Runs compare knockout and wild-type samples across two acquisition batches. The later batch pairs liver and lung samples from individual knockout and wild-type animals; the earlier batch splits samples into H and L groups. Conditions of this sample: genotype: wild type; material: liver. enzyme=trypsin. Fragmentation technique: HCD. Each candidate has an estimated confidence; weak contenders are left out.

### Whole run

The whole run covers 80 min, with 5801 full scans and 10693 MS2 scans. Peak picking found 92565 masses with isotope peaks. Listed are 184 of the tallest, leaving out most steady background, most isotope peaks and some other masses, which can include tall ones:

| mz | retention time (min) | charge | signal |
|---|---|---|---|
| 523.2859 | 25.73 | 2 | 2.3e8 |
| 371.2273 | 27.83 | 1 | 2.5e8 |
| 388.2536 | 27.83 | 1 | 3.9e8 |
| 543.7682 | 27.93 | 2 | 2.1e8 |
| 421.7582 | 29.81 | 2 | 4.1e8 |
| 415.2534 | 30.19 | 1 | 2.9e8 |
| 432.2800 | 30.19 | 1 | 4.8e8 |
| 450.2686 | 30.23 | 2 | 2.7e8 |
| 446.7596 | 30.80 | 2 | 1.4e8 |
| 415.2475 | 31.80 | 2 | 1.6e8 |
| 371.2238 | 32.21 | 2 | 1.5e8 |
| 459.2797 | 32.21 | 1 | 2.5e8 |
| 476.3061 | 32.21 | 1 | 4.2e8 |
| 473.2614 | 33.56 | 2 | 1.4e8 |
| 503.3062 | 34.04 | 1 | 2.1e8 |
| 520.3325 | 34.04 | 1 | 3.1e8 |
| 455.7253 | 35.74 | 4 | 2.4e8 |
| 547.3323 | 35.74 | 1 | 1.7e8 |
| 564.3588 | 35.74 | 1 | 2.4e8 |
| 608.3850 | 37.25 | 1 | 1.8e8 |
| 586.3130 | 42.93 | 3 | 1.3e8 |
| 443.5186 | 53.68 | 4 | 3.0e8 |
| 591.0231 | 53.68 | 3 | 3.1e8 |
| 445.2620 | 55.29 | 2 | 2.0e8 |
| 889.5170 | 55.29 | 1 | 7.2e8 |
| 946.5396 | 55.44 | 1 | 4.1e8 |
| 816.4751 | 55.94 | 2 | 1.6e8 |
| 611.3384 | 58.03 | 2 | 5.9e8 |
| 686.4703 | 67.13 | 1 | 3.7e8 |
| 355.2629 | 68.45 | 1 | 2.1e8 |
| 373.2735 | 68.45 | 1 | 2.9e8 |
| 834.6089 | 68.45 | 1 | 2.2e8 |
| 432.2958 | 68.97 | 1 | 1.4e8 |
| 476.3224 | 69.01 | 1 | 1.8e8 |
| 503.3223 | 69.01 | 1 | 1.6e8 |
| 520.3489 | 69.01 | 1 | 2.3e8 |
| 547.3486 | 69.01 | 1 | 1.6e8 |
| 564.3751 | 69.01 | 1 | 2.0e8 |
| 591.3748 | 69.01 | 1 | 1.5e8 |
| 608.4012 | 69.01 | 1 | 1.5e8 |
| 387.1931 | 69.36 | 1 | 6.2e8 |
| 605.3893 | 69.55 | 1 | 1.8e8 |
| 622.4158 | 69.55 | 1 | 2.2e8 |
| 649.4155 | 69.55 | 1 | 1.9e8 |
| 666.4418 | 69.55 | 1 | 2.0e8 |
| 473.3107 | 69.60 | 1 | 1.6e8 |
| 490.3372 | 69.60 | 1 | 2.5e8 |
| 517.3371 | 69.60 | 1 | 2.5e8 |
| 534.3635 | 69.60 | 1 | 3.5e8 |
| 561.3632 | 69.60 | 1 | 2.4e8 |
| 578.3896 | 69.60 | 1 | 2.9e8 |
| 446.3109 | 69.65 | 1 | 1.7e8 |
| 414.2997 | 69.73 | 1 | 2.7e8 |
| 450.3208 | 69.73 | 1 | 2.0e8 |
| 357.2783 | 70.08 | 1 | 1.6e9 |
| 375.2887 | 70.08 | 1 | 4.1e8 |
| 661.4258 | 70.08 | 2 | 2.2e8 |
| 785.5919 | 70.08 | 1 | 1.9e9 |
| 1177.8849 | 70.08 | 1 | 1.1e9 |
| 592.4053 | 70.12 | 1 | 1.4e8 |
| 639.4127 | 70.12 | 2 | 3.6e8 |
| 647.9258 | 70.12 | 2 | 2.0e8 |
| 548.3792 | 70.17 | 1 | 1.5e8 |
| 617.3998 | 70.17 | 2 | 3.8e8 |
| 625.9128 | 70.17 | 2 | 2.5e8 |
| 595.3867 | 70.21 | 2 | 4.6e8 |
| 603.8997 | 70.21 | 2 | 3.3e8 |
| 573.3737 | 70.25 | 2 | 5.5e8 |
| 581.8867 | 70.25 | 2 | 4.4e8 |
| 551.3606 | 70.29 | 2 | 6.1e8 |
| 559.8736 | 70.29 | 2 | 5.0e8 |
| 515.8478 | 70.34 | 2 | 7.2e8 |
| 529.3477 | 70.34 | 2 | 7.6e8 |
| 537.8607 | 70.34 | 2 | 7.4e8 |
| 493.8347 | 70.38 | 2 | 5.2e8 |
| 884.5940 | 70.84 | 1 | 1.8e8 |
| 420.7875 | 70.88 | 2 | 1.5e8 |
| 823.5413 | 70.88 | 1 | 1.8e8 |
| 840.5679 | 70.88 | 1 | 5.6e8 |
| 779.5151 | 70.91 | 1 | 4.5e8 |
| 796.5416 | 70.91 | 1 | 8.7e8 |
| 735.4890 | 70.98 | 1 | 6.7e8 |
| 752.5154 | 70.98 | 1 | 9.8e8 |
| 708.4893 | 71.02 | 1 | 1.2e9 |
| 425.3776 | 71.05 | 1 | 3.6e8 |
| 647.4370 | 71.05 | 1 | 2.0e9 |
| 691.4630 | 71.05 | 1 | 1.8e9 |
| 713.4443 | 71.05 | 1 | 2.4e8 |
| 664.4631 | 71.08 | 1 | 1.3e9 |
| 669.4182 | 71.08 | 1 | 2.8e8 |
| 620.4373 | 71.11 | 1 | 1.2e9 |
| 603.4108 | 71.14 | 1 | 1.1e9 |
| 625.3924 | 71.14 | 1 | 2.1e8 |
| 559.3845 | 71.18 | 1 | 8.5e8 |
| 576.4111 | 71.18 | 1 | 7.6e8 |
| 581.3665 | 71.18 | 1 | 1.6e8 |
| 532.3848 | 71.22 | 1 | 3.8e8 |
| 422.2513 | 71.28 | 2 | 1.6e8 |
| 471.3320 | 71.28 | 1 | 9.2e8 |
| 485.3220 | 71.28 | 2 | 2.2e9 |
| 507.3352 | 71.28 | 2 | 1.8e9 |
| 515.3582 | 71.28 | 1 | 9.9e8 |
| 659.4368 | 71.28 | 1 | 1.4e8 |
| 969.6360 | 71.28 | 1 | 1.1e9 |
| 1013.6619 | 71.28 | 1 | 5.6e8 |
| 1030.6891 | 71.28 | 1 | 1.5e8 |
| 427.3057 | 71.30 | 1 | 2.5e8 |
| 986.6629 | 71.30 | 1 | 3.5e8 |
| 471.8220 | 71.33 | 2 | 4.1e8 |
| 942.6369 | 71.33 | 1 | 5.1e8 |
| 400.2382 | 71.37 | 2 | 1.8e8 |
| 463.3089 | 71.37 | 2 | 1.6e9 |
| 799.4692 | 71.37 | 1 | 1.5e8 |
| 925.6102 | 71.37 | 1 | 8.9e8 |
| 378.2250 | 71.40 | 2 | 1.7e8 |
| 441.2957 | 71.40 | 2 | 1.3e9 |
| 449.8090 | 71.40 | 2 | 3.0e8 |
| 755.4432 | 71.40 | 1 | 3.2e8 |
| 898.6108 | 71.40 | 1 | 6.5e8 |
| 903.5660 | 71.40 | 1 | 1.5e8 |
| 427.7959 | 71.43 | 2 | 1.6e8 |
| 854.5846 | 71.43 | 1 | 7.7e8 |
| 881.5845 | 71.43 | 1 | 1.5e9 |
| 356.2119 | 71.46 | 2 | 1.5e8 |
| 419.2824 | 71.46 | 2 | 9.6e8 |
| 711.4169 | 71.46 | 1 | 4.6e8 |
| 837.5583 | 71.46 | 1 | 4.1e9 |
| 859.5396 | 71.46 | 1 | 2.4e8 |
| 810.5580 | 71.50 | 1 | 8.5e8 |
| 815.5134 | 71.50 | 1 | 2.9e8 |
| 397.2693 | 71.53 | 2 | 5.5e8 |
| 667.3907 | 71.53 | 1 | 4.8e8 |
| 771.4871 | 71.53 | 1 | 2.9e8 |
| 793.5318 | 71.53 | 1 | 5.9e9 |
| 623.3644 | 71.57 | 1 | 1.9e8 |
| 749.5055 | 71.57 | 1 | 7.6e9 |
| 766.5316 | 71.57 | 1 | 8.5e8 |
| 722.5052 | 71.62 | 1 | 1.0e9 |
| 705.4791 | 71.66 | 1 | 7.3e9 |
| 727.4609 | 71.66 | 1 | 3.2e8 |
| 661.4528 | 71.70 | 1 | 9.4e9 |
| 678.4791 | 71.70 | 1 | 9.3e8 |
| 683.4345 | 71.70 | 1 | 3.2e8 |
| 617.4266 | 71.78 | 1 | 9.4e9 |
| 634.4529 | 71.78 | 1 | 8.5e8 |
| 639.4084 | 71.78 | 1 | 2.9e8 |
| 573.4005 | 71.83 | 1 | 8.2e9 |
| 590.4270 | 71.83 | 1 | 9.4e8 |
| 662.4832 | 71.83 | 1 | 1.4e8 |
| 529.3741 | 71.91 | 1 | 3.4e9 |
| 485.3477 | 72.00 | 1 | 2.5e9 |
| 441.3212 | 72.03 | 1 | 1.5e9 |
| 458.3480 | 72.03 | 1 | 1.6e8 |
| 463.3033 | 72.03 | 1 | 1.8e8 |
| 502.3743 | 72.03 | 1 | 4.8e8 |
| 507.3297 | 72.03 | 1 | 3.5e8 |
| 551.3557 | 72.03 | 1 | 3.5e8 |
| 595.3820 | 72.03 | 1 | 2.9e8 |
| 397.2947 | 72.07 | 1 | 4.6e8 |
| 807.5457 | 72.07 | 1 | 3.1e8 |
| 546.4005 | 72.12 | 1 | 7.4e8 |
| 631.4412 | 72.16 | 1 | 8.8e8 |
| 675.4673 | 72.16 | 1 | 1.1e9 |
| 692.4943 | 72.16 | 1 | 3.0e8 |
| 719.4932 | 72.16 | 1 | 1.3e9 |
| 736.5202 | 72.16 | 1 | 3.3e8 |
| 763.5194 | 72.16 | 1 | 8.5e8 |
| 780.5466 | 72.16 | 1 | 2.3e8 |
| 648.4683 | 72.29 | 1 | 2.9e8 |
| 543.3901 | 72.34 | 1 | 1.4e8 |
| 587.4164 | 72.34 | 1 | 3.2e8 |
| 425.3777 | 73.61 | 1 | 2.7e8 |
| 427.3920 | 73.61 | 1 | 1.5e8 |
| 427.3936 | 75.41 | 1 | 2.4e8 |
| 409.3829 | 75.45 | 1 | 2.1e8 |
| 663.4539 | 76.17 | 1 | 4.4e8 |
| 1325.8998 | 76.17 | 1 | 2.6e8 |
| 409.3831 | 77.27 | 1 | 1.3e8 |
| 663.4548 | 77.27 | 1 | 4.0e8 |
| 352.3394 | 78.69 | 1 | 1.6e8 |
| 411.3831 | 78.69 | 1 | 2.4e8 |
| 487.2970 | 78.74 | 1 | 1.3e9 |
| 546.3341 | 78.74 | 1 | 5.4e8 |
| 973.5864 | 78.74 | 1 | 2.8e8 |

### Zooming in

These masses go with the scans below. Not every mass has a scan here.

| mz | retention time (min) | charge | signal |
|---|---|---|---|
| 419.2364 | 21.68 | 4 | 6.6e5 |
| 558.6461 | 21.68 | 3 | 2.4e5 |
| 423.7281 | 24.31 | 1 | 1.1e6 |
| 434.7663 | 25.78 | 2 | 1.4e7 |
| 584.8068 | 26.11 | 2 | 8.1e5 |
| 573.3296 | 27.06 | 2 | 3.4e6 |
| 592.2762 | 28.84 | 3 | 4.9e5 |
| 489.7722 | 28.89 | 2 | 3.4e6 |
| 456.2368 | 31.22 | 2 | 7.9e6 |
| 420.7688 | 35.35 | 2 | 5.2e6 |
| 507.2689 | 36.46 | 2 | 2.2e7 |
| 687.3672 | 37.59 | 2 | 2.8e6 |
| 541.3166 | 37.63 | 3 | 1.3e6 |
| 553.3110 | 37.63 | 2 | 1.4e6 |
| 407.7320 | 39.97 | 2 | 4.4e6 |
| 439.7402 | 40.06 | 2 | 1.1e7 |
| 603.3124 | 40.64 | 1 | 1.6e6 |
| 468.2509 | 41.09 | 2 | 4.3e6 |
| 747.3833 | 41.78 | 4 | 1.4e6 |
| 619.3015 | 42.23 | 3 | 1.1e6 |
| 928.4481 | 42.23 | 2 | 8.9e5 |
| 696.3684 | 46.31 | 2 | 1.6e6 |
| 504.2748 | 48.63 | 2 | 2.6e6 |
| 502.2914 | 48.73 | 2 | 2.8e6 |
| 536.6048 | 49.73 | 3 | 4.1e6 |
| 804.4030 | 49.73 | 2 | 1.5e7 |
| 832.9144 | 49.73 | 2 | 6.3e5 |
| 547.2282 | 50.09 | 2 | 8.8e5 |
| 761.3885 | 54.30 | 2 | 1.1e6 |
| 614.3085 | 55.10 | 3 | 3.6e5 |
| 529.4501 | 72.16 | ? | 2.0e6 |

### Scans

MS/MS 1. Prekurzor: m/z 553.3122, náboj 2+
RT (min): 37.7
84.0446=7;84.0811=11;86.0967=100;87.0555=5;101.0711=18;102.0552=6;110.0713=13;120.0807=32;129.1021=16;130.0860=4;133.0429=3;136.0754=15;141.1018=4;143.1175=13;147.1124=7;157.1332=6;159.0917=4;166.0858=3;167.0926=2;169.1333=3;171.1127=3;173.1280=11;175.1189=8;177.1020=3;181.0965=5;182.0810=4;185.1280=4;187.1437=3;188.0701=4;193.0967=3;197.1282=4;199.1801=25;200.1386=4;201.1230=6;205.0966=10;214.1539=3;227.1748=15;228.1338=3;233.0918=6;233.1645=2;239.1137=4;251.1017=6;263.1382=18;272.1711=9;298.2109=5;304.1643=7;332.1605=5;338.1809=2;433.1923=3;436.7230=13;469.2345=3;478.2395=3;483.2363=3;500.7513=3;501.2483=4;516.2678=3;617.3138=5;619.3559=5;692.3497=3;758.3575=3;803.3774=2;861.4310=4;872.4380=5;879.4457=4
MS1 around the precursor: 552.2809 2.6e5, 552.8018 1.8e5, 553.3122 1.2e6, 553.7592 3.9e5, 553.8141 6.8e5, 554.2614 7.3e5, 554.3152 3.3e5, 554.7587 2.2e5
Assignments: 86.0967 -> L/I immonium | 110.0713 -> H immonium | 120.0807 -> F immonium | 143.1175 -> int(LG-CO) | 157.1332 -> int(LA-CO) | 166.0858 -> y1 | 171.1127 -> int(LG) | 185.1280 -> int(LA) | 199.1801 -> a2 | 227.1748 -> b2 | 239.1137 -> int(HT) | 263.1382 -> y2 | 298.2109 -> b3 | 433.1923 -> int(GHHT) | 483.2363 -> y4-H2O | 501.2483 -> y4 | 861.4310 -> y8-H2O | 879.4457 -> y8
Match: LLALGHHTPF (tentative, 40%)

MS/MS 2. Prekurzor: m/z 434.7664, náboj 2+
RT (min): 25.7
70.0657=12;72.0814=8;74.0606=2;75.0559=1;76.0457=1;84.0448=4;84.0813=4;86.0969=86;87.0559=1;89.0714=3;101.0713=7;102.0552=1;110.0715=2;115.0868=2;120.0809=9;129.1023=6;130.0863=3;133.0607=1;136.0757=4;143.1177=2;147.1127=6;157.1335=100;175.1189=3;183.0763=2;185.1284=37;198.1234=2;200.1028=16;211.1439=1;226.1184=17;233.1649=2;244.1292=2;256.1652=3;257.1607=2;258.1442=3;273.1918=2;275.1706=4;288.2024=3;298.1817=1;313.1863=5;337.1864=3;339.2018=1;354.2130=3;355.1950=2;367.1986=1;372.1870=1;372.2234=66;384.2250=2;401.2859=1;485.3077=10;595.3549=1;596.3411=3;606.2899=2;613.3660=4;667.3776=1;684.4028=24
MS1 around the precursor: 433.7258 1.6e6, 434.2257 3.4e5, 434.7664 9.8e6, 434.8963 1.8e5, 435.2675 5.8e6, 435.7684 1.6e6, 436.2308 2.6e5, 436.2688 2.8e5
Assignments: 70.0657 -> P immonium | 84.0448 -> Q-NH3 immonium | 84.0813 -> K-NH3 immonium | 86.0969 -> L/I immonium | 101.0713 -> Q immonium | 129.1023 -> y1-H2O | 130.0863 -> y1-NH3 | 147.1127 -> y1 | 157.1335 -> a2 | 185.1284 -> b2 | 198.1234 -> int(PQ-CO) | 200.1028 -> int(AQ) | 211.1439 -> int(IP) | 226.1184 -> int(PQ) | 256.1652 -> b3 | 257.1607 -> y2-H2O | 258.1442 -> y2-NH3 | 275.1706 -> y2 | 313.1863 -> int(LAQ) | 339.2018 -> int(QIP) | 354.2130 -> y3-H2O | 355.1950 -> y3-NH3 | 367.1986 -> b4-NH3 | 372.2234 -> y3 | 384.2250 -> b4 | 485.3077 -> y4 | 596.3411 -> y5-NH3 | 613.3660 -> y5 | 667.3776 -> y6-NH3 | 684.4028 -> y6
Match: ALAQIPQK (confident, 99%)

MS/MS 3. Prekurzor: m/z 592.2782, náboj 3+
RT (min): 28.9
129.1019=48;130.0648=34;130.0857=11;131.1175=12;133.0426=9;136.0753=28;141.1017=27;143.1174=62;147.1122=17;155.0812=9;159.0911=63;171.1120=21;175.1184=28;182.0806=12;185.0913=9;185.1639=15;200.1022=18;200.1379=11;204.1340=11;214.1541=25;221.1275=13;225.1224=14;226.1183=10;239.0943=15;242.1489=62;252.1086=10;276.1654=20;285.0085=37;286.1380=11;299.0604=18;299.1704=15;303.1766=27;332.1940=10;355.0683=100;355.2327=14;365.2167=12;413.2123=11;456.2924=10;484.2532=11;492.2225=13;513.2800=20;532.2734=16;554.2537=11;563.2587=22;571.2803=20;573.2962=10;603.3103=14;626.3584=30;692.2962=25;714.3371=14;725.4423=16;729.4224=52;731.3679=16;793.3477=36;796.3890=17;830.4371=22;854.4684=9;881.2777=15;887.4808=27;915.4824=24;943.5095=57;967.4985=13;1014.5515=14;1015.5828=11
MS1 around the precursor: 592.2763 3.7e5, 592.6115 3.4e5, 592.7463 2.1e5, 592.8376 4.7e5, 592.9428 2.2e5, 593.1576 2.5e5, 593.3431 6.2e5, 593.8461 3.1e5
Assignments: 129.1019 -> y1-H2O | 130.0857 -> y1-NH3 | 133.0426 -> C(cam) immonium | 147.1122 -> y1 | 159.0911 -> W immonium | 332.1940 -> y3 | 492.2225 -> y4 | 554.2537 -> y10 2+ | 563.2587 -> y5 | 571.2803 -> b5 | 692.2962 -> y6 | 793.3477 -> y7 | 796.3890 -> b8
Match: [Carbamidomethyl]-GNDKVPGAWTEAC[Carbamidomethyl]GQK (leaning, 65%)

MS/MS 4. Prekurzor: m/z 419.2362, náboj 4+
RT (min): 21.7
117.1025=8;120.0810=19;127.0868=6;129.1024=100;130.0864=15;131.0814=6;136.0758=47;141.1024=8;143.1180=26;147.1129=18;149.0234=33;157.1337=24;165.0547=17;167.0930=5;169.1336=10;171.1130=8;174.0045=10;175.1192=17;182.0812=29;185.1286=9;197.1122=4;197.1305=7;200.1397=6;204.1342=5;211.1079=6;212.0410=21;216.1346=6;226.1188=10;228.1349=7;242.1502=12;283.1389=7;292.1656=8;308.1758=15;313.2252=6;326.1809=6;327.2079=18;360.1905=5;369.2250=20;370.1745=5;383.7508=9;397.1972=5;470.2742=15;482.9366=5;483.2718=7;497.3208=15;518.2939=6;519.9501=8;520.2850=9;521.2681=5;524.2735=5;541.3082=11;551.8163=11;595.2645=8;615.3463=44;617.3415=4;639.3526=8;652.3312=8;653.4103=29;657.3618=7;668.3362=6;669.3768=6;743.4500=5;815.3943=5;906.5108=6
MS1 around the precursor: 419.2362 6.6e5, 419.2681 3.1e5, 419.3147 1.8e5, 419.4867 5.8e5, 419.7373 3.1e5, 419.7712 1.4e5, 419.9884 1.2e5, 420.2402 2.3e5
Assignments: 129.1024 -> y1-H2O | 130.0864 -> y1-NH3 | 136.0758 -> Y immonium | 147.1129 -> y1 | 200.1397 -> a2 | 211.1079 -> b2-NH3 | 228.1349 -> b2 | 283.1389 -> int(PGQ) | 308.1758 -> y6 2+ | 326.1809 -> b6-H2O 2+ | 360.1905 -> int(PVY) | 370.1745 -> int(PGQS) | 482.9366 -> y13 3+ | 483.2718 -> y13 3+ iso1 | 518.2939 -> y5 | 551.8163 -> y10 2+ | 615.3463 -> y6 | 652.3312 -> b6-NH3 | 906.5108 -> y8
Match: VQTDKPVYKPGQSVK (confident, 99%)

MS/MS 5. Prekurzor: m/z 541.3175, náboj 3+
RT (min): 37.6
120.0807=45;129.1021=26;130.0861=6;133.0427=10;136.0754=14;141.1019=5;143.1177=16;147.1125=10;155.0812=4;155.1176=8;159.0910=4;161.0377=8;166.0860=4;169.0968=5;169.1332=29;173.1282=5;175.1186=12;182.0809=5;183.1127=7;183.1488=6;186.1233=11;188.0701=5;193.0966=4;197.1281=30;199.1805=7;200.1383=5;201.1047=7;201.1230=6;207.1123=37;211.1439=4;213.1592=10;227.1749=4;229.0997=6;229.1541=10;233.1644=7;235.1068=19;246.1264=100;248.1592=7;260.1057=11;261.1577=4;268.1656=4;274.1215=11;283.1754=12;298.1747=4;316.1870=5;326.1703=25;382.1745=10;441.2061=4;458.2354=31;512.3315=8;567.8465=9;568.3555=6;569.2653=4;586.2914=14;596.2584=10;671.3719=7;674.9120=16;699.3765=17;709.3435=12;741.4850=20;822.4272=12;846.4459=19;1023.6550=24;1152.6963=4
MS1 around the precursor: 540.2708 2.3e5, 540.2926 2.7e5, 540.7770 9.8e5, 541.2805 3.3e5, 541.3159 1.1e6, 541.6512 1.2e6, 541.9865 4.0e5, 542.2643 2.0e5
Assignments: 129.1021 -> y1-H2O | 130.0861 -> y1-NH3 | 133.0427 -> a1 | 147.1125 -> y1 | 229.1541 -> y4-NH3 2+ | 246.1264 -> a2 | 248.1592 -> y2 | 268.1656 -> int(PGL) | 274.1215 -> b2 | 283.1754 -> int(PGK) | 326.1703 -> int(PVE) | 512.3315 -> y10 2+ | 567.8465 -> y11-H2O 2+ | 674.9120 -> y13 2+ | 741.4850 -> y7 | 1023.6550 -> y10 | 1152.6963 -> y11
Match: C[Carbamidomethyl]IPVEPGKPGLLLTK (fairly confident, 85%)

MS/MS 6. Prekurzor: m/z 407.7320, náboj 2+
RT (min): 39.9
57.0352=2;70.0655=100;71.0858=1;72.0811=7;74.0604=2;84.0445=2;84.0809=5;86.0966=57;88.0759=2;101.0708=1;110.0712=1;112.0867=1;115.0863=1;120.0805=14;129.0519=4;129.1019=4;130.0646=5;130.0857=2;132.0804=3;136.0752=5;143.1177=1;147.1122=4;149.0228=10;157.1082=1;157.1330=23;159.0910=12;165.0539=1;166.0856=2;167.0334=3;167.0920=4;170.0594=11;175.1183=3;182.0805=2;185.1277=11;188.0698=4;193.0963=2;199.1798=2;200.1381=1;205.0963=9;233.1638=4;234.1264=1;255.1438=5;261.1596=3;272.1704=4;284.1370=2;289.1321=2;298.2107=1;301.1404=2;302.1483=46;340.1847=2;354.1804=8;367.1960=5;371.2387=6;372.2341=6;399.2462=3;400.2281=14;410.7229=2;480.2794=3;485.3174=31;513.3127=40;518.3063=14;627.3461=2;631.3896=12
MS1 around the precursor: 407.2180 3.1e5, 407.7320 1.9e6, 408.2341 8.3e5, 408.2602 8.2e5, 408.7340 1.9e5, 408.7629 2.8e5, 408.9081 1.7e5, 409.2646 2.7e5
Assignments: 70.0655 -> P immonium | 72.0811 -> V immonium | 86.0966 -> L/I immonium | 112.0867 -> R-NH3 immonium | 159.0910 -> W immonium | 205.0963 -> y1 | 284.1370 -> b3-NH3 | 302.1483 -> y2 | 372.2341 -> a4 | 400.2281 -> b4 | 485.3174 -> a5 | 513.3127 -> b5
Match: RSGVLPW (leaning, 80%)

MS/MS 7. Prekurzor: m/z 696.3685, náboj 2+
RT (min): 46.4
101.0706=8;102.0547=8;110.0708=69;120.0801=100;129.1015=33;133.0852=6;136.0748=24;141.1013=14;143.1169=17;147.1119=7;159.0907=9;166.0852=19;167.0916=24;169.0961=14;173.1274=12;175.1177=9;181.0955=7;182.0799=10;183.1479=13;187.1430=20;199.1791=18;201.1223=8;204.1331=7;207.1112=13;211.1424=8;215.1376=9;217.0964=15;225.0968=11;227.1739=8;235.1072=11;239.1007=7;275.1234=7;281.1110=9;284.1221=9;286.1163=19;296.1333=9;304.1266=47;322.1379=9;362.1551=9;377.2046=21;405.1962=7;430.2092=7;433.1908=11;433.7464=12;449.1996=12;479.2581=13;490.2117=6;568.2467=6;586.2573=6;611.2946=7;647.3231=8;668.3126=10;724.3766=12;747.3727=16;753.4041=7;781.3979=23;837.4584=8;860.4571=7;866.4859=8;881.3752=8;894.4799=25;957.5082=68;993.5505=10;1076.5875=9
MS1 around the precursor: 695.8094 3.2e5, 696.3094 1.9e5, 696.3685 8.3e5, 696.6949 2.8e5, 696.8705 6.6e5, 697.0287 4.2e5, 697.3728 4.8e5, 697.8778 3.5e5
Assignments: 102.0547 -> E immonium | 120.0801 -> F immonium | 159.0907 -> W immonium | 175.1177 -> y1 | 207.1112 -> a2 | 217.0964 -> b2-H2O | 235.1072 -> b2 | 304.1266 -> b3-H2O | 322.1379 -> b3 | 479.2581 -> y8 2+ | 747.3727 -> y6 | 860.4571 -> y7 | 957.5082 -> y8
Match: FSSLPLGWETVR (confident, 99%)

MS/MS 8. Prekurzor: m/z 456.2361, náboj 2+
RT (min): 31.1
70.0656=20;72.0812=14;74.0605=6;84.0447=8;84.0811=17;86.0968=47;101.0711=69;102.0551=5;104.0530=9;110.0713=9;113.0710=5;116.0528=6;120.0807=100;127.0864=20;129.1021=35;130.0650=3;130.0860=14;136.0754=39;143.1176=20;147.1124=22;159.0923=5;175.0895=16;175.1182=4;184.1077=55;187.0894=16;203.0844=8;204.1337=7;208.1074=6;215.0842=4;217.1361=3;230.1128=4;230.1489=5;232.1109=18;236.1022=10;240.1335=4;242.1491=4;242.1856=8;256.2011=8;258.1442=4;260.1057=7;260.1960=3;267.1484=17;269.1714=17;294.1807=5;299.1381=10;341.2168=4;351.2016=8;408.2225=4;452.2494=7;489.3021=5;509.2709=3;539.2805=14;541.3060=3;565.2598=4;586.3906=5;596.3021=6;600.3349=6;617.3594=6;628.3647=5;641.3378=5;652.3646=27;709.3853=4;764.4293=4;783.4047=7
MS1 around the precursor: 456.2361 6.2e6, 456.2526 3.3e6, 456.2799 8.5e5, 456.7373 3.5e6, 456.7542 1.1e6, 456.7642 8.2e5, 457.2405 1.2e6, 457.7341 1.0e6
Assignments: 74.0605 -> T immonium | 84.0811 -> K-NH3 immonium | 86.0968 -> L/I immonium | 101.0711 -> a1 | 104.0530 -> M immonium | 120.0807 -> F immonium | 129.1021 -> y1-H2O | 130.0860 -> y1-NH3 | 147.1124 -> y1 | 232.1109 -> a2 | 260.1057 -> b2 | 294.1807 -> y2 | 351.2016 -> y3 | 452.2494 -> y4 | 539.2805 -> y5 | 652.3646 -> y6 | 783.4047 -> y7
Match: [Carbamidomethyl]-AMLSTGFK (fairly confident, 90%)

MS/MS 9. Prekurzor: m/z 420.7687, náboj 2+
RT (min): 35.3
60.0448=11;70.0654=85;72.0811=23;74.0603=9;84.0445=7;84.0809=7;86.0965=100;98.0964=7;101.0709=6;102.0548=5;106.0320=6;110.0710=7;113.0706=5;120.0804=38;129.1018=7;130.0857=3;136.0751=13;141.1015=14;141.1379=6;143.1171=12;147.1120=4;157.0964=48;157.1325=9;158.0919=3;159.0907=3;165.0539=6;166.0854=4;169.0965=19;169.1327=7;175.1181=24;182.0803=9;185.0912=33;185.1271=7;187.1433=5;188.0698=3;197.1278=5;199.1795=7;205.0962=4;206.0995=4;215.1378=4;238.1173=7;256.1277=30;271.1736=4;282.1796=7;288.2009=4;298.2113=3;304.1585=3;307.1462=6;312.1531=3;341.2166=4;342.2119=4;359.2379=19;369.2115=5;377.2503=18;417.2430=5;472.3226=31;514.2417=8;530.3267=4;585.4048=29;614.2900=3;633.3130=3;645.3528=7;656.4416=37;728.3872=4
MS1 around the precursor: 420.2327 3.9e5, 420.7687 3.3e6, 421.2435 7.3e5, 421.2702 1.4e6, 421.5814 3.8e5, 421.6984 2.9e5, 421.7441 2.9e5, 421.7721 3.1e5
Assignments: 60.0448 -> a1 | 70.0654 -> P immonium | 86.0965 -> L/I immonium | 141.1015 -> int(PA-CO) | 157.0964 -> a2 | 157.1325 -> int(AL-CO) | 158.0919 -> y1-NH3 | 169.0965 -> int(PA) | 175.1181 -> y1 | 185.0912 -> b2 | 185.1271 -> int(AL) | 238.1173 -> b3-H2O | 256.1277 -> b3 | 271.1736 -> y2-NH3 | 282.1796 -> int(PAL) | 288.2009 -> y2 | 298.2113 -> int(ALI) | 341.2166 -> a4 | 342.2119 -> y3-NH3 | 359.2379 -> y3 | 369.2115 -> b4 | 377.2503 -> y7 2+ | 472.3226 -> y4 | 585.4048 -> y5 | 656.4416 -> y6
Match: SPALIALR (confident, 99%)

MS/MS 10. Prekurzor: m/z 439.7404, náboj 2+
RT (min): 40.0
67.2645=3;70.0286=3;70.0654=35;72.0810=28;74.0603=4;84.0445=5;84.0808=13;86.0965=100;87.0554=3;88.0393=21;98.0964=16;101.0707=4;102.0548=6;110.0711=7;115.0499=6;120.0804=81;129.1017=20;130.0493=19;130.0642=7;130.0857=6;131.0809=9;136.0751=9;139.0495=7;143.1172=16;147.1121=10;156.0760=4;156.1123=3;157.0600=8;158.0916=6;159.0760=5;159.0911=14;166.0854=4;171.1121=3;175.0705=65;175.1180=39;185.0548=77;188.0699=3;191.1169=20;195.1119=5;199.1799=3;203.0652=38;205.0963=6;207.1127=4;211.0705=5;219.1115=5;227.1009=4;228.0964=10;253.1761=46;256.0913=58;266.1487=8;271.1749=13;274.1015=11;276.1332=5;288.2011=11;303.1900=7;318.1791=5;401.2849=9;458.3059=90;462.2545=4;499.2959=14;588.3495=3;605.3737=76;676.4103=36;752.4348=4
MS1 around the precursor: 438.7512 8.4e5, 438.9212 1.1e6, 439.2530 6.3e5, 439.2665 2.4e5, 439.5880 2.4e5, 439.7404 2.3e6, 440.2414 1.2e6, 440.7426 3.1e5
Assignments: 86.0965 -> L/I immonium | 88.0393 -> a1 | 120.0804 -> F immonium | 131.0809 -> int(SA-CO) | 143.1172 -> int(GL-CO) | 158.0916 -> y1-NH3 | 159.0760 -> int(SA) | 171.1121 -> int(GL) | 175.0705 -> a2 | 175.1180 -> y1 | 185.0548 -> b2-H2O | 191.1169 -> int(AF-CO) | 203.0652 -> b2 | 205.0963 -> int(FG) | 219.1115 -> int(AF) | 256.0913 -> b3-H2O | 271.1749 -> y2-NH3 | 274.1015 -> b3 | 276.1332 -> int(AFG) | 288.2011 -> y2 | 303.1900 -> y5 2+ | 318.1791 -> int(FGL) | 401.2849 -> y3 | 458.3059 -> y4 | 588.3495 -> y5-NH3 | 605.3737 -> y5 | 676.4103 -> y6
Match: DSAFGLLR (confident, 99%)

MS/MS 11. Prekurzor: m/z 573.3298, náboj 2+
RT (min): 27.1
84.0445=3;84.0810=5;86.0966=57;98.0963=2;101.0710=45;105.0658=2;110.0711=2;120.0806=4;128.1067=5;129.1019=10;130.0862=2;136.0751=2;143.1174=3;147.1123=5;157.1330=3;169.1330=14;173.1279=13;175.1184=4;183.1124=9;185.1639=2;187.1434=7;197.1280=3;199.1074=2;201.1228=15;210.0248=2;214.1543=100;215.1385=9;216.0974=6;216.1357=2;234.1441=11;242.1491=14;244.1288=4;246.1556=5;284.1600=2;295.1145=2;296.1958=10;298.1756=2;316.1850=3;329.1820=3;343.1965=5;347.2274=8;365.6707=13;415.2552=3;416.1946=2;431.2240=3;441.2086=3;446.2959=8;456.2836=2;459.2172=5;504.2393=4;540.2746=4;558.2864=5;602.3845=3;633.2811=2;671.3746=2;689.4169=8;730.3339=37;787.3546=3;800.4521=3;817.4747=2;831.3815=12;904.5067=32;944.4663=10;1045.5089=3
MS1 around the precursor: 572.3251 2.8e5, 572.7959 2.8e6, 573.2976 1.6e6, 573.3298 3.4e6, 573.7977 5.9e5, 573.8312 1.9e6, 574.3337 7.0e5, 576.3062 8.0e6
Assignments: 84.0445 -> Q-NH3 immonium | 84.0810 -> K-NH3 immonium | 86.0966 -> L/I immonium | 101.0710 -> a1 | 129.1019 -> y1-H2O | 130.0862 -> y1-NH3 | 147.1123 -> y1 | 173.1279 -> int(IS-CO) | 183.1124 -> int(IS-H2O) | 201.1228 -> int(IS) | 214.1543 -> a2 | 216.0974 -> int(SQ) | 216.1357 -> y2-H2O | 234.1441 -> y2 | 242.1491 -> b2 | 244.1288 -> int(SGV) | 329.1820 -> b3 | 343.1965 -> int(SGVV) | 347.2274 -> y3 | 446.2959 -> y4 | 602.3845 -> y6 | 689.4169 -> y7 | 800.4521 -> y8-NH3 | 817.4747 -> y8 | 904.5067 -> y9
Match: [Carbamidomethyl]-AISQSGVVISK (leaning, 75%)

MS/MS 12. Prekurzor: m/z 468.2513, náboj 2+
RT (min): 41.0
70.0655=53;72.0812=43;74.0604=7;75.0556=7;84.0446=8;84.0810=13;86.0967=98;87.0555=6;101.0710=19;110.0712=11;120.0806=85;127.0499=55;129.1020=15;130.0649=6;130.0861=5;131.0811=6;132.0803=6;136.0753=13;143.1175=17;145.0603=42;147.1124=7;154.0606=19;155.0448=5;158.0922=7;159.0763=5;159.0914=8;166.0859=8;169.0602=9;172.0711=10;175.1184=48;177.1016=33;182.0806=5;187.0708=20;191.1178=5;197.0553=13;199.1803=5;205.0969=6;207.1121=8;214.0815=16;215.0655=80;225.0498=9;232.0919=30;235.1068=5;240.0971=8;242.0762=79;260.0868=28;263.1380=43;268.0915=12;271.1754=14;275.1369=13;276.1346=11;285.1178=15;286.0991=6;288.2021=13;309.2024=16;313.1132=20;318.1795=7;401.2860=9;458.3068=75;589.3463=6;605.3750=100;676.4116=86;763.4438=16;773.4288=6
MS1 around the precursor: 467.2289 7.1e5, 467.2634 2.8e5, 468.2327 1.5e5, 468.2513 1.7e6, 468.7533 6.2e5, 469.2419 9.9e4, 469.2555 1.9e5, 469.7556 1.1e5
Against scan 10, the neutral mass is about 57.02 Da heavier. The peaks in common include scan 10's y1, y2, y3, y4, y5 and y6. Shifted by that mass: scan 10's b2 to 260.0868.
Assignments: 86.0967 -> L/I immonium | 120.0806 -> F immonium | 131.0811 -> int(SA-CO) | 145.0603 -> a1 | 158.0922 -> y1-NH3 | 159.0763 -> int(SA) | 175.1184 -> y1 | 177.1016 -> int(FG-CO) | 205.0969 -> int(FG) | 232.0919 -> a2 | 242.0762 -> b2-H2O | 260.0868 -> b2 | 271.1754 -> y2-NH3 | 276.1346 -> int(AFG) | 288.2021 -> y2 | 313.1132 -> b3-H2O | 318.1795 -> int(FGL) | 401.2860 -> y3 | 458.3068 -> y4 | 605.3750 -> y5 | 676.4116 -> y6 | 763.4438 -> y7
Match: [Carbamidomethyl]-DSAFGLLR (fairly confident, 85%) or D[Carbamidomethyl]SAFGLLR (doubtful, 5%)
The doubt is over which residue is modified.

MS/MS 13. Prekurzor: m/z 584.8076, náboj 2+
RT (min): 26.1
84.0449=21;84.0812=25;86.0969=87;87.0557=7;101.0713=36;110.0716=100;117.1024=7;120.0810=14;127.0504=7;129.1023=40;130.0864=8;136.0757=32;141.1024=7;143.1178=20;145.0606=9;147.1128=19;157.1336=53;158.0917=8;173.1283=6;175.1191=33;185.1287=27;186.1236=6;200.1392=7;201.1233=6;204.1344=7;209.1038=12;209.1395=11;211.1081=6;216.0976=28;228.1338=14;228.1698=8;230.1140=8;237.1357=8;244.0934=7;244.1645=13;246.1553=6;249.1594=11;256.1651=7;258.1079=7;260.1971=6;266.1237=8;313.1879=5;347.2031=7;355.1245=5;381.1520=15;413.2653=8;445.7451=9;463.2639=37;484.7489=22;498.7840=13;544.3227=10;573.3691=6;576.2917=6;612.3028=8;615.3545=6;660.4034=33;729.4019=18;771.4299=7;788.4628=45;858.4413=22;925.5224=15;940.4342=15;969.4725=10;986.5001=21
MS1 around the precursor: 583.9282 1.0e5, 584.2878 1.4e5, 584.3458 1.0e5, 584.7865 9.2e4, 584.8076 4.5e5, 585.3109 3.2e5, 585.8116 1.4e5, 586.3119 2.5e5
Assignments: 84.0449 -> Q-NH3 immonium | 86.0969 -> L/I immonium | 101.0713 -> Q immonium | 110.0716 -> H immonium | 145.0606 -> a1 | 157.1336 -> int(LA-CO) | 158.0917 -> y1-NH3 | 173.1283 -> int(SL-CO) | 175.1191 -> y1 | 185.1287 -> int(LA) | 201.1233 -> int(SL) | 209.1038 -> int(AH) | 216.0976 -> a2 | 244.0934 -> b2 | 266.1237 -> int(HQ) | 347.2031 -> y3 | 381.1520 -> b3 | 463.2639 -> y8 2+ | 498.7840 -> y9 2+ | 573.3691 -> y5 | 576.2917 -> p-NH3 2+ | 660.4034 -> y6 | 771.4299 -> y7-NH3 | 788.4628 -> y7 | 925.5224 -> y8
Match: [Carbamidomethyl]-DAHQSLLATR (leaning, 75%) or D[Carbamidomethyl]AHQSLLATR (doubtful, 10%)
The doubt is over which residue is modified.

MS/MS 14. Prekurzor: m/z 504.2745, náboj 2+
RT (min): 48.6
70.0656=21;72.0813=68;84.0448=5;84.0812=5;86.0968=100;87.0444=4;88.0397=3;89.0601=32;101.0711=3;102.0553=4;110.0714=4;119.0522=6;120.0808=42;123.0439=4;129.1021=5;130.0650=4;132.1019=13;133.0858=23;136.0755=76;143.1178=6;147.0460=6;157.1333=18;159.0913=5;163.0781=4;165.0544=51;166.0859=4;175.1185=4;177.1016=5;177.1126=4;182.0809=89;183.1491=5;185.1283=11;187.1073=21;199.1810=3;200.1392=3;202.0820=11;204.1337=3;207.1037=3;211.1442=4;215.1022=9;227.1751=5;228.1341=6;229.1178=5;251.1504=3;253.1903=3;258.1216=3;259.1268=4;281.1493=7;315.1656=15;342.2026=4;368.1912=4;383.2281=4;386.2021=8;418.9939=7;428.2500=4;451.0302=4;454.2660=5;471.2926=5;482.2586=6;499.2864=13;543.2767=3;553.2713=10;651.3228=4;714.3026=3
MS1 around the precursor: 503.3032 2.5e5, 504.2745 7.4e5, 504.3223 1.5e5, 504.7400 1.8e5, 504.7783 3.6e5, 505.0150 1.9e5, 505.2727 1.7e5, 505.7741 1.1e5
Assignments: 72.0813 -> V immonium | 86.0968 -> L/I immonium | 88.0397 -> D immonium | 136.0755 -> Y immonium | 157.1333 -> a2 | 182.0809 -> y1 | 185.1283 -> b2 | 187.1073 -> int(DV-CO) | 199.1810 -> int(LI-CO) | 200.1392 -> int(NL-CO) | 202.0820 -> int(SN) | 215.1022 -> int(DV) | 227.1751 -> int(LI) | 228.1341 -> int(NL) | 229.1178 -> int(ID) | 281.1493 -> y2 | 315.1656 -> int(LSN) | 342.2026 -> int(LID) | 368.1912 -> b4-H2O | 386.2021 -> b4 | 428.2500 -> int(LSNL) | 471.2926 -> a5 | 482.2586 -> b5-NH3 | 499.2864 -> b5
Match: ALSNLIDVY (confident, 99%)

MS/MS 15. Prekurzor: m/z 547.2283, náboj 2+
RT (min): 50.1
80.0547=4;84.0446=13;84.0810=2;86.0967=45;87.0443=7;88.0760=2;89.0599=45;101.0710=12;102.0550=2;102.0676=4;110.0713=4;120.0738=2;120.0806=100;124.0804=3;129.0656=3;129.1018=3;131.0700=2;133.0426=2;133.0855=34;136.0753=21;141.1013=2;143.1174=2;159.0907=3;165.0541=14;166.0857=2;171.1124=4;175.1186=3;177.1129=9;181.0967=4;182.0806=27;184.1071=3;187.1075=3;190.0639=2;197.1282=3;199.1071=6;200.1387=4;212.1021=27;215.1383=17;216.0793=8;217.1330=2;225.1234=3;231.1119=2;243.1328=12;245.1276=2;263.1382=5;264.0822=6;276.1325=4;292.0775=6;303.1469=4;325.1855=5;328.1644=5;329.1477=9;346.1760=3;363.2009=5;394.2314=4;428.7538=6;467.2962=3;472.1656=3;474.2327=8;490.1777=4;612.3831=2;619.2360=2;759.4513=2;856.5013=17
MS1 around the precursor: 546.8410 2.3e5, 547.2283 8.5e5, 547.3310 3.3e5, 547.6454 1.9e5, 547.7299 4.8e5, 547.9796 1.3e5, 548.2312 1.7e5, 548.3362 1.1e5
Assignments: 84.0446 -> Q-NH3 immonium | 101.0710 -> Q immonium | 120.0806 -> F immonium | 133.0426 -> a1 | 136.0753 -> Y immonium | 182.0806 -> y1 | 264.0822 -> a2 | 292.0775 -> b2 | 328.1644 -> int(PTF-H2O) | 329.1477 -> y2 | 346.1760 -> int(PTF) | 472.1656 -> b4-H2O | 474.2327 -> int(PTFQ) | 490.1777 -> b4 | 619.2360 -> b5-H2O
Match: C[Carbamidomethyl]MPTFQFY (tentative, 60%)

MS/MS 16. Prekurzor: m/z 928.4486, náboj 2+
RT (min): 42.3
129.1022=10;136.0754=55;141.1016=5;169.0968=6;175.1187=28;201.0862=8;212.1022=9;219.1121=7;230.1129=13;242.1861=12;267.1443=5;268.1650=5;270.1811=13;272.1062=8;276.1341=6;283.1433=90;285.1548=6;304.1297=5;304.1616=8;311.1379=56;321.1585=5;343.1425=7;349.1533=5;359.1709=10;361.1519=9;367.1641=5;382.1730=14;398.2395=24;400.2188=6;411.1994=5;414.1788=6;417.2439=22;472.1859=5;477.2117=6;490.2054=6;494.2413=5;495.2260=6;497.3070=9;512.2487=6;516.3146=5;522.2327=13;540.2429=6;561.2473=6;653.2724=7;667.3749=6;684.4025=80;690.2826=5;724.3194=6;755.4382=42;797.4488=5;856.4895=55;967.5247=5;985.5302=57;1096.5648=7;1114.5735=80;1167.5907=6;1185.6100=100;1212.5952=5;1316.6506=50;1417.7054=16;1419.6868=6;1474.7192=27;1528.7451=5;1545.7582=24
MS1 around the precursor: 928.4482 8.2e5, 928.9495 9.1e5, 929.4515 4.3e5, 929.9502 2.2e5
Assignments: 136.0754 -> Y immonium | 141.1016 -> int(AP-CO) | 169.0968 -> int(AP) | 175.1187 -> y1 | 201.0862 -> int(AE) | 212.1022 -> int(AGT-H2O) | 219.1121 -> int(FA) | 230.1129 -> int(AGT) | 268.1650 -> int(PAV) | 276.1341 -> int(FAG) | 283.1433 -> a2 | 304.1297 -> int(TMA) | 304.1616 -> y2 | 311.1379 -> b2 | 361.1519 -> int(AGTM) | 382.1730 -> b3 | 400.2188 -> y3-NH3 | 417.2439 -> y3 | 512.2487 -> a5 | 516.3146 -> y4 | 522.2327 -> b5-H2O | 540.2429 -> b5 | 653.2724 -> b6-H2O | 667.3749 -> y6-NH3 | 684.4025 -> y6 | 755.4382 -> y7 | 856.4895 -> y8 | 967.5247 -> y9-H2O | 985.5302 -> y9 | 1096.5648 -> y10-H2O | 1114.5735 -> y10 | 1167.5907 -> y11-H2O | 1185.6100 -> y11 | 1316.6506 -> y12 | 1417.7054 -> y13 | 1474.7192 -> y14 | 1545.7582 -> y15
Match: YFAGTMAEETAPAVLER (confident, 99%)

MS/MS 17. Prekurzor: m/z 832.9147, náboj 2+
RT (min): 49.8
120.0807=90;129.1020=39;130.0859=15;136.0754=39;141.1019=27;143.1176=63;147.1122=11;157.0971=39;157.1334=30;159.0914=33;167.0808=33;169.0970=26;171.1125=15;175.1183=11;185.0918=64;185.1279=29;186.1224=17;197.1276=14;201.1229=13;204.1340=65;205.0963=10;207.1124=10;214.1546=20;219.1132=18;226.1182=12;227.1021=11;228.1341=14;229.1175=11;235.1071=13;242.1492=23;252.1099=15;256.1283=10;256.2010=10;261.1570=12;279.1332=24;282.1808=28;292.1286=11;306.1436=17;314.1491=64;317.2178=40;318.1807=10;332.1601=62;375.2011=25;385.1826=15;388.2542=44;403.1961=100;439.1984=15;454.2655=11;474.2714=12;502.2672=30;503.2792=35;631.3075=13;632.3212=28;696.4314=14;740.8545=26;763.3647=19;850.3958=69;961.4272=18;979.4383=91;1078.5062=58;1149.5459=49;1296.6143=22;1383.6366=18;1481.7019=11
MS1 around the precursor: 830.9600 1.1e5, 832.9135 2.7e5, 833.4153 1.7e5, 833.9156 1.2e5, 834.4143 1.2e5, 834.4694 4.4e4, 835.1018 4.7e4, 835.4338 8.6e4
Assignments: no assignments
Match: not identified

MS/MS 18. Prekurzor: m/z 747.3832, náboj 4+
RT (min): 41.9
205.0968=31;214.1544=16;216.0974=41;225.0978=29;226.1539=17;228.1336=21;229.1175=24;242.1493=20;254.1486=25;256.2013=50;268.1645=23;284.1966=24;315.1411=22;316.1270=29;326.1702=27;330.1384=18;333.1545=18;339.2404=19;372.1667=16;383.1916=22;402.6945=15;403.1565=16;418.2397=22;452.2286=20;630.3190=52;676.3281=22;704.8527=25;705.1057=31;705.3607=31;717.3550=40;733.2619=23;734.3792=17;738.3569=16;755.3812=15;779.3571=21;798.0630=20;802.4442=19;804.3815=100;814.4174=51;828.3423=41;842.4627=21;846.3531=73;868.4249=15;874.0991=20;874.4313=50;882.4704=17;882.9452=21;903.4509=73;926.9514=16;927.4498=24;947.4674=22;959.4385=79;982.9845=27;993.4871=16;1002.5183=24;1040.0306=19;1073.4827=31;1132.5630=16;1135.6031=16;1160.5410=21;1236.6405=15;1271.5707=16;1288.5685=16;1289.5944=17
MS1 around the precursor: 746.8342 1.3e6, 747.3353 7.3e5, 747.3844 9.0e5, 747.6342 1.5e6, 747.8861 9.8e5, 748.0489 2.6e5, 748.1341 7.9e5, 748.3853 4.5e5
Assignments: 242.1493 -> int(AVA) | 254.1486 -> int(GPV) | 268.1645 -> b3 | 326.1702 -> int(PVE) | 383.1916 -> int(GPVE) | 402.6945 -> y7 2+ | 418.2397 -> y3 | 452.2286 -> y8 2+ | 630.3190 -> y5 | 704.8527 -> y27 4+ | 705.1057 -> y27 4+ iso1 | 705.3607 -> y27 4+ iso2 | 717.3550 -> y6 | 755.3812 -> b15-H2O 2+ | 798.0630 -> y23 3+ | 804.3815 -> y7 | 814.4174 -> y16 2+ | 874.0991 -> y25 3+ | 874.4313 -> y17-NH3 2+ | 882.9452 -> y17 2+ | 903.4509 -> y8 | 947.4674 -> y18 2+ | 982.9845 -> y19 2+ | 1002.5183 -> y9
Match: IGPVEVENALAEHPAVAESAVVSSPDKDR (fairly confident, 90%)

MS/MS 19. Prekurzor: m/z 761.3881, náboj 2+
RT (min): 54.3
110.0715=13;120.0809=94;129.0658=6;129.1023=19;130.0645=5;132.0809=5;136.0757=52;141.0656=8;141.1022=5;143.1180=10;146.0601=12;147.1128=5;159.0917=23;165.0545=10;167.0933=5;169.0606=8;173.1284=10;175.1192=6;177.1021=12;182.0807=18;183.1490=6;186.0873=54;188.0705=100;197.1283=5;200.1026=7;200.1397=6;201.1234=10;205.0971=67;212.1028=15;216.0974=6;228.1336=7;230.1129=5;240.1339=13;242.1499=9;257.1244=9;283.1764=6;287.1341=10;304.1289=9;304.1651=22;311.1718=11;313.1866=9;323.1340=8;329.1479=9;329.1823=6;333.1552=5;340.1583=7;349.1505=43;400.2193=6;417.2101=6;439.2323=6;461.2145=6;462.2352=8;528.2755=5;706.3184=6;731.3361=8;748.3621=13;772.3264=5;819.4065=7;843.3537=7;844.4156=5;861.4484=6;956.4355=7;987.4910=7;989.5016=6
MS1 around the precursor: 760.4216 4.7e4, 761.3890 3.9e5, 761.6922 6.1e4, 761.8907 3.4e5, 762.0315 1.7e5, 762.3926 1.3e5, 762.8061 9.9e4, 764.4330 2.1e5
Assignments: 136.0757 -> Y immonium | 159.0917 -> W immonium | 169.0606 -> b2-NH3 | 186.0873 -> b2 | 205.0971 -> y1 | 212.1028 -> int(AGT-H2O) | 230.1129 -> int(AGT) | 257.1244 -> int(QAG) | 287.1341 -> int(SQA) | 304.1651 -> y2 | 311.1718 -> int(LSQ-H2O) | 313.1866 -> int(QAL) | 329.1823 -> int(LSQ) | 349.1505 -> b3 | 400.2193 -> int(LSQA) | 462.2352 -> b4 | 731.3361 -> b7-NH3 | 748.3621 -> b7 | 844.4156 -> b8-NH3 | 861.4484 -> b8 | 989.5016 -> b9
Match: ANYLSQALQAGTVW (confident, 99%)

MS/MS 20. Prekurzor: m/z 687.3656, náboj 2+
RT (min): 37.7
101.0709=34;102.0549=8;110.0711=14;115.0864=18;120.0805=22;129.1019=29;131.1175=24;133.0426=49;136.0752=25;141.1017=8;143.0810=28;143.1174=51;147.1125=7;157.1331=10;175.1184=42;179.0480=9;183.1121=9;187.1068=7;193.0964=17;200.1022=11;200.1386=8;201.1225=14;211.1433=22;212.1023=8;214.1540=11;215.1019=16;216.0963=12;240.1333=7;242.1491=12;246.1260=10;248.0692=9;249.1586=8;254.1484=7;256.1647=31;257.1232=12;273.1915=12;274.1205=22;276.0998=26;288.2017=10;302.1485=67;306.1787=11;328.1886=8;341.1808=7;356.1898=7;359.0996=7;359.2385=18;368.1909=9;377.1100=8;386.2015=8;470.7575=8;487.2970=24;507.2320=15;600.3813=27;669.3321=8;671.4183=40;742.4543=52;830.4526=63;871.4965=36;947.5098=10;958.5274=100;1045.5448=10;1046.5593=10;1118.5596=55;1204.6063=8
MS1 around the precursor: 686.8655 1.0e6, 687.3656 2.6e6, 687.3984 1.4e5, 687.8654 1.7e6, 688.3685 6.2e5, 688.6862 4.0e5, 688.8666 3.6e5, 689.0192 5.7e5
Assignments: 101.0709 -> Q immonium | 102.0549 -> E immonium | 115.0864 -> a2 | 133.0426 -> C(cam) immonium | 143.0810 -> b2 | 175.1184 -> y1 | 256.1647 -> b3 | 288.2017 -> y2 | 359.0996 -> int(C[Carbamidomethyl]SE-H2O) | 359.2385 -> y3 | 377.1100 -> int(C[Carbamidomethyl]SE) | 470.7575 -> y9-H2O 2+ | 487.2970 -> y4 | 600.3813 -> y5 | 671.4183 -> y6 | 742.4543 -> y7 | 871.4965 -> y8 | 958.5274 -> y9 | 1118.5596 -> y10
Match: AALC[Carbamidomethyl]SEAALQAIR (confident, 99%)

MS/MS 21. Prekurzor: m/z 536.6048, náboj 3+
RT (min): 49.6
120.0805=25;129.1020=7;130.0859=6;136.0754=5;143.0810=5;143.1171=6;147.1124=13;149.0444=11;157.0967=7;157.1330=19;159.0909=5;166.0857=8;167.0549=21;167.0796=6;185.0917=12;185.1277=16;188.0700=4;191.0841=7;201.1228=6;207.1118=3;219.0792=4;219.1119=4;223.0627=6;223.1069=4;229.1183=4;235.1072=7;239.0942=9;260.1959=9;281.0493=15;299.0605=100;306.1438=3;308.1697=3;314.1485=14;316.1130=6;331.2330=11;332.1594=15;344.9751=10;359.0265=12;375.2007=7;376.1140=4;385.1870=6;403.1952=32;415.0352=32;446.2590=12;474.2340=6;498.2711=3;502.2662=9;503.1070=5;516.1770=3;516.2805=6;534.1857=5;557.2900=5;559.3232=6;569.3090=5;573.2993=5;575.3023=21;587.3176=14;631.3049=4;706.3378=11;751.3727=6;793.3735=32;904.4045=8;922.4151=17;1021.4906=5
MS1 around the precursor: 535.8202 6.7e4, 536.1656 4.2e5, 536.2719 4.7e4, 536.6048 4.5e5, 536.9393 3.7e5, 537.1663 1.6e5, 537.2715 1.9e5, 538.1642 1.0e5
Assignments: 120.0805 -> F immonium | 129.1020 -> y1-H2O | 130.0859 -> y1-NH3 | 147.1124 -> y1 | 157.1330 -> a2 | 185.1277 -> b2 | 260.1959 -> y2 | 306.1438 -> int(SFA) | 314.1485 -> int(PSF-H2O) | 316.1130 -> int(EDA) | 331.2330 -> y3 | 332.1594 -> int(PSF) | 376.1140 -> int(MED) | 403.1952 -> int(APSF) | 446.2590 -> y4 | 498.2711 -> b5-H2O | 502.2662 -> int(PSFAV) | 516.2805 -> b5 | 557.2900 -> y5-H2O | 559.3232 -> a6 | 569.3090 -> b6-H2O | 575.3023 -> y5 | 587.3176 -> b6 | 631.3049 -> int(PSFAVE) | 706.3378 -> y6 | 793.3735 -> y7 | 904.4045 -> y8-H2O | 922.4151 -> y8 | 1021.4906 -> y9
Match: IAPSFAVESMEDALK (confident, 99%)

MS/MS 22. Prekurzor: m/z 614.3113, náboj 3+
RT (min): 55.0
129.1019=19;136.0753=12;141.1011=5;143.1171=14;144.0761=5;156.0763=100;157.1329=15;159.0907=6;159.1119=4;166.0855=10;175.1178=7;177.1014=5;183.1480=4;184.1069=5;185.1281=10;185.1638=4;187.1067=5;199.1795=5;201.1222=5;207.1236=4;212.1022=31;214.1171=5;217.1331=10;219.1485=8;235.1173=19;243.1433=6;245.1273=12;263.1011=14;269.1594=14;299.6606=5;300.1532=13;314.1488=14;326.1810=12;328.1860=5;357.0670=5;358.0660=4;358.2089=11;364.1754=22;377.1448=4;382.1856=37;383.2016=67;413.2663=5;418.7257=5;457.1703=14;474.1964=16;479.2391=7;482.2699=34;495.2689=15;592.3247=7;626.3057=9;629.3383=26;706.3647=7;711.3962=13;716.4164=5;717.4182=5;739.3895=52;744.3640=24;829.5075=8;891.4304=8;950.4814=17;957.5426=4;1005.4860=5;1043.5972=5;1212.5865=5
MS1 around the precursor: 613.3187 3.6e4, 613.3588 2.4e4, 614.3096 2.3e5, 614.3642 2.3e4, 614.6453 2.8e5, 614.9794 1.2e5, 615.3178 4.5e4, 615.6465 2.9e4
Assignments: 156.0763 -> y1 | 184.1069 -> int(PN-CO) | 207.1236 -> int(PH-CO) | 212.1022 -> int(PN) | 214.1171 -> int(VGG) | 217.1331 -> a2 | 235.1173 -> int(PH) | 245.1273 -> b2 | 263.1011 -> int(FD) | 269.1594 -> y2 | 326.1810 -> y3 | 358.2089 -> int(PFL) | 364.1754 -> b3-H2O | 377.1448 -> int(NFD) | 382.1856 -> b3 | 383.2016 -> y4 | 418.7257 -> b7 2+ | 474.1964 -> int(PNFD) | 479.2391 -> b4 | 482.2699 -> y5 | 495.2689 -> int(HPFL) | 592.3247 -> int(PHPFL) | 626.3057 -> b5 | 629.3383 -> y6 | 711.3962 -> a6 | 739.3895 -> b6 | 744.3640 -> y7 | 891.4304 -> y8 | 950.4814 -> b8 | 1212.5865 -> b10
Match: FPHPFLPNFDFVGGLH (confident, 99%)

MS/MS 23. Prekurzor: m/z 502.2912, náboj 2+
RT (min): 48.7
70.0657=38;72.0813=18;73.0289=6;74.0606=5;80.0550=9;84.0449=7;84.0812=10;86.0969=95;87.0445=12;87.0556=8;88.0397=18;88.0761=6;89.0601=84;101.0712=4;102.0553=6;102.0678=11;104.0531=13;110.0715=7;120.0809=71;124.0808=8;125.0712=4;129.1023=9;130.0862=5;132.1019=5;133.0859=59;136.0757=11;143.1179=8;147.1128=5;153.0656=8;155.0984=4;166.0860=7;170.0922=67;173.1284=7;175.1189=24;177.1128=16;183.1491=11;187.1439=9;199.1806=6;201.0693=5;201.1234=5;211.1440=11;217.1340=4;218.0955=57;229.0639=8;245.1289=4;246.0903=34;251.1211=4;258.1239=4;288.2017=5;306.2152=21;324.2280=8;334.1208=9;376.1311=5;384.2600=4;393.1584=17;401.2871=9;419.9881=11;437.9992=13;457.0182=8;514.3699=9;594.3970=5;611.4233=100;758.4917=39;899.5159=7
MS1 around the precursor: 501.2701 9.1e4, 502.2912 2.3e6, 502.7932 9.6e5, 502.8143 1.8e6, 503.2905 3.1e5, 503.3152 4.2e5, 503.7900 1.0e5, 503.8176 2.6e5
Assignments: 70.0657 -> P immonium | 86.0969 -> L/I immonium | 87.0556 -> a1 | 104.0531 -> M immonium | 120.0809 -> F immonium | 175.1189 -> y1 | 183.1491 -> int(PI-CO) | 211.1440 -> int(PI) | 217.1340 -> int(FP-CO) | 218.0955 -> a2 | 229.0639 -> b2-NH3 | 245.1289 -> int(FP) | 246.0903 -> b2 | 288.2017 -> y2 | 306.2152 -> y5 2+ | 324.2280 -> int(PIL) | 376.1311 -> b3-NH3 | 384.2600 -> y3-NH3 | 393.1584 -> b3 | 401.2871 -> y3 | 514.3699 -> y4 | 594.3970 -> y5-NH3 | 611.4233 -> y5 | 758.4917 -> y6
Match: NMFPILLR (confident, 99%)

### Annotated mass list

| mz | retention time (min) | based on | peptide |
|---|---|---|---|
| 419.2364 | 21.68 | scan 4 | VQTDKPVYKPGQSVK |
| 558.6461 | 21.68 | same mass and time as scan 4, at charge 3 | VQTDKPVYKPGQSVK |
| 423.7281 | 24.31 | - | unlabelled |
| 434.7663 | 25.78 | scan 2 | ALAQIPQK |
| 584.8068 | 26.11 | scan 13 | [Carbamidomethyl]-DAHQSLLATR (site uncertain) |
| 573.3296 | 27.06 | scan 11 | [Carbamidomethyl]-AISQSGVVISK (uncertain) |
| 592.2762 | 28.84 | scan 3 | [Carbamidomethyl]-GNDKVPGAWTEAC[Carbamidomethyl]GQK (uncertain) |
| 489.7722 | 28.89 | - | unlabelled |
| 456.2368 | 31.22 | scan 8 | [Carbamidomethyl]-AMLSTGFK |
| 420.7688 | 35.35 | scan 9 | SPALIALR |
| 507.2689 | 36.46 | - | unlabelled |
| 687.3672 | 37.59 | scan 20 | AALC[Carbamidomethyl]SEAALQAIR |
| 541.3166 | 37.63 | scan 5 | C[Carbamidomethyl]IPVEPGKPGLLLTK |
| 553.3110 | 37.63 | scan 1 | LLALGHHTPF (only a guess) |
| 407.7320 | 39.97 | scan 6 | RSGVLPW (uncertain) |
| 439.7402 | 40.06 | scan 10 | DSAFGLLR |
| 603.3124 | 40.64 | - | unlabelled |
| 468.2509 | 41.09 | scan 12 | [Carbamidomethyl]-DSAFGLLR (site uncertain) |
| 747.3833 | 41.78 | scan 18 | IGPVEVENALAEHPAVAESAVVSSPDKDR |
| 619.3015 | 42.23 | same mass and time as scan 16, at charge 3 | YFAGTMAEETAPAVLER |
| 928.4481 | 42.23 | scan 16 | YFAGTMAEETAPAVLER |
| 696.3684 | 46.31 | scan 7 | FSSLPLGWETVR |
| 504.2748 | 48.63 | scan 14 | ALSNLIDVY |
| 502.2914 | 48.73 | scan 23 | NMFPILLR |
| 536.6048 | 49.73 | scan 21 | IAPSFAVESMEDALK |
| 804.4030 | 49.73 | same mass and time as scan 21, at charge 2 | IAPSFAVESMEDALK |
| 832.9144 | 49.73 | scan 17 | unlabelled |
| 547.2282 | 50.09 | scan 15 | C[Carbamidomethyl]MPTFQFY (uncertain) |
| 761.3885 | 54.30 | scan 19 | ANYLSQALQAGTVW |
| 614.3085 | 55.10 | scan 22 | FPHPFLPNFDFVGGLH |
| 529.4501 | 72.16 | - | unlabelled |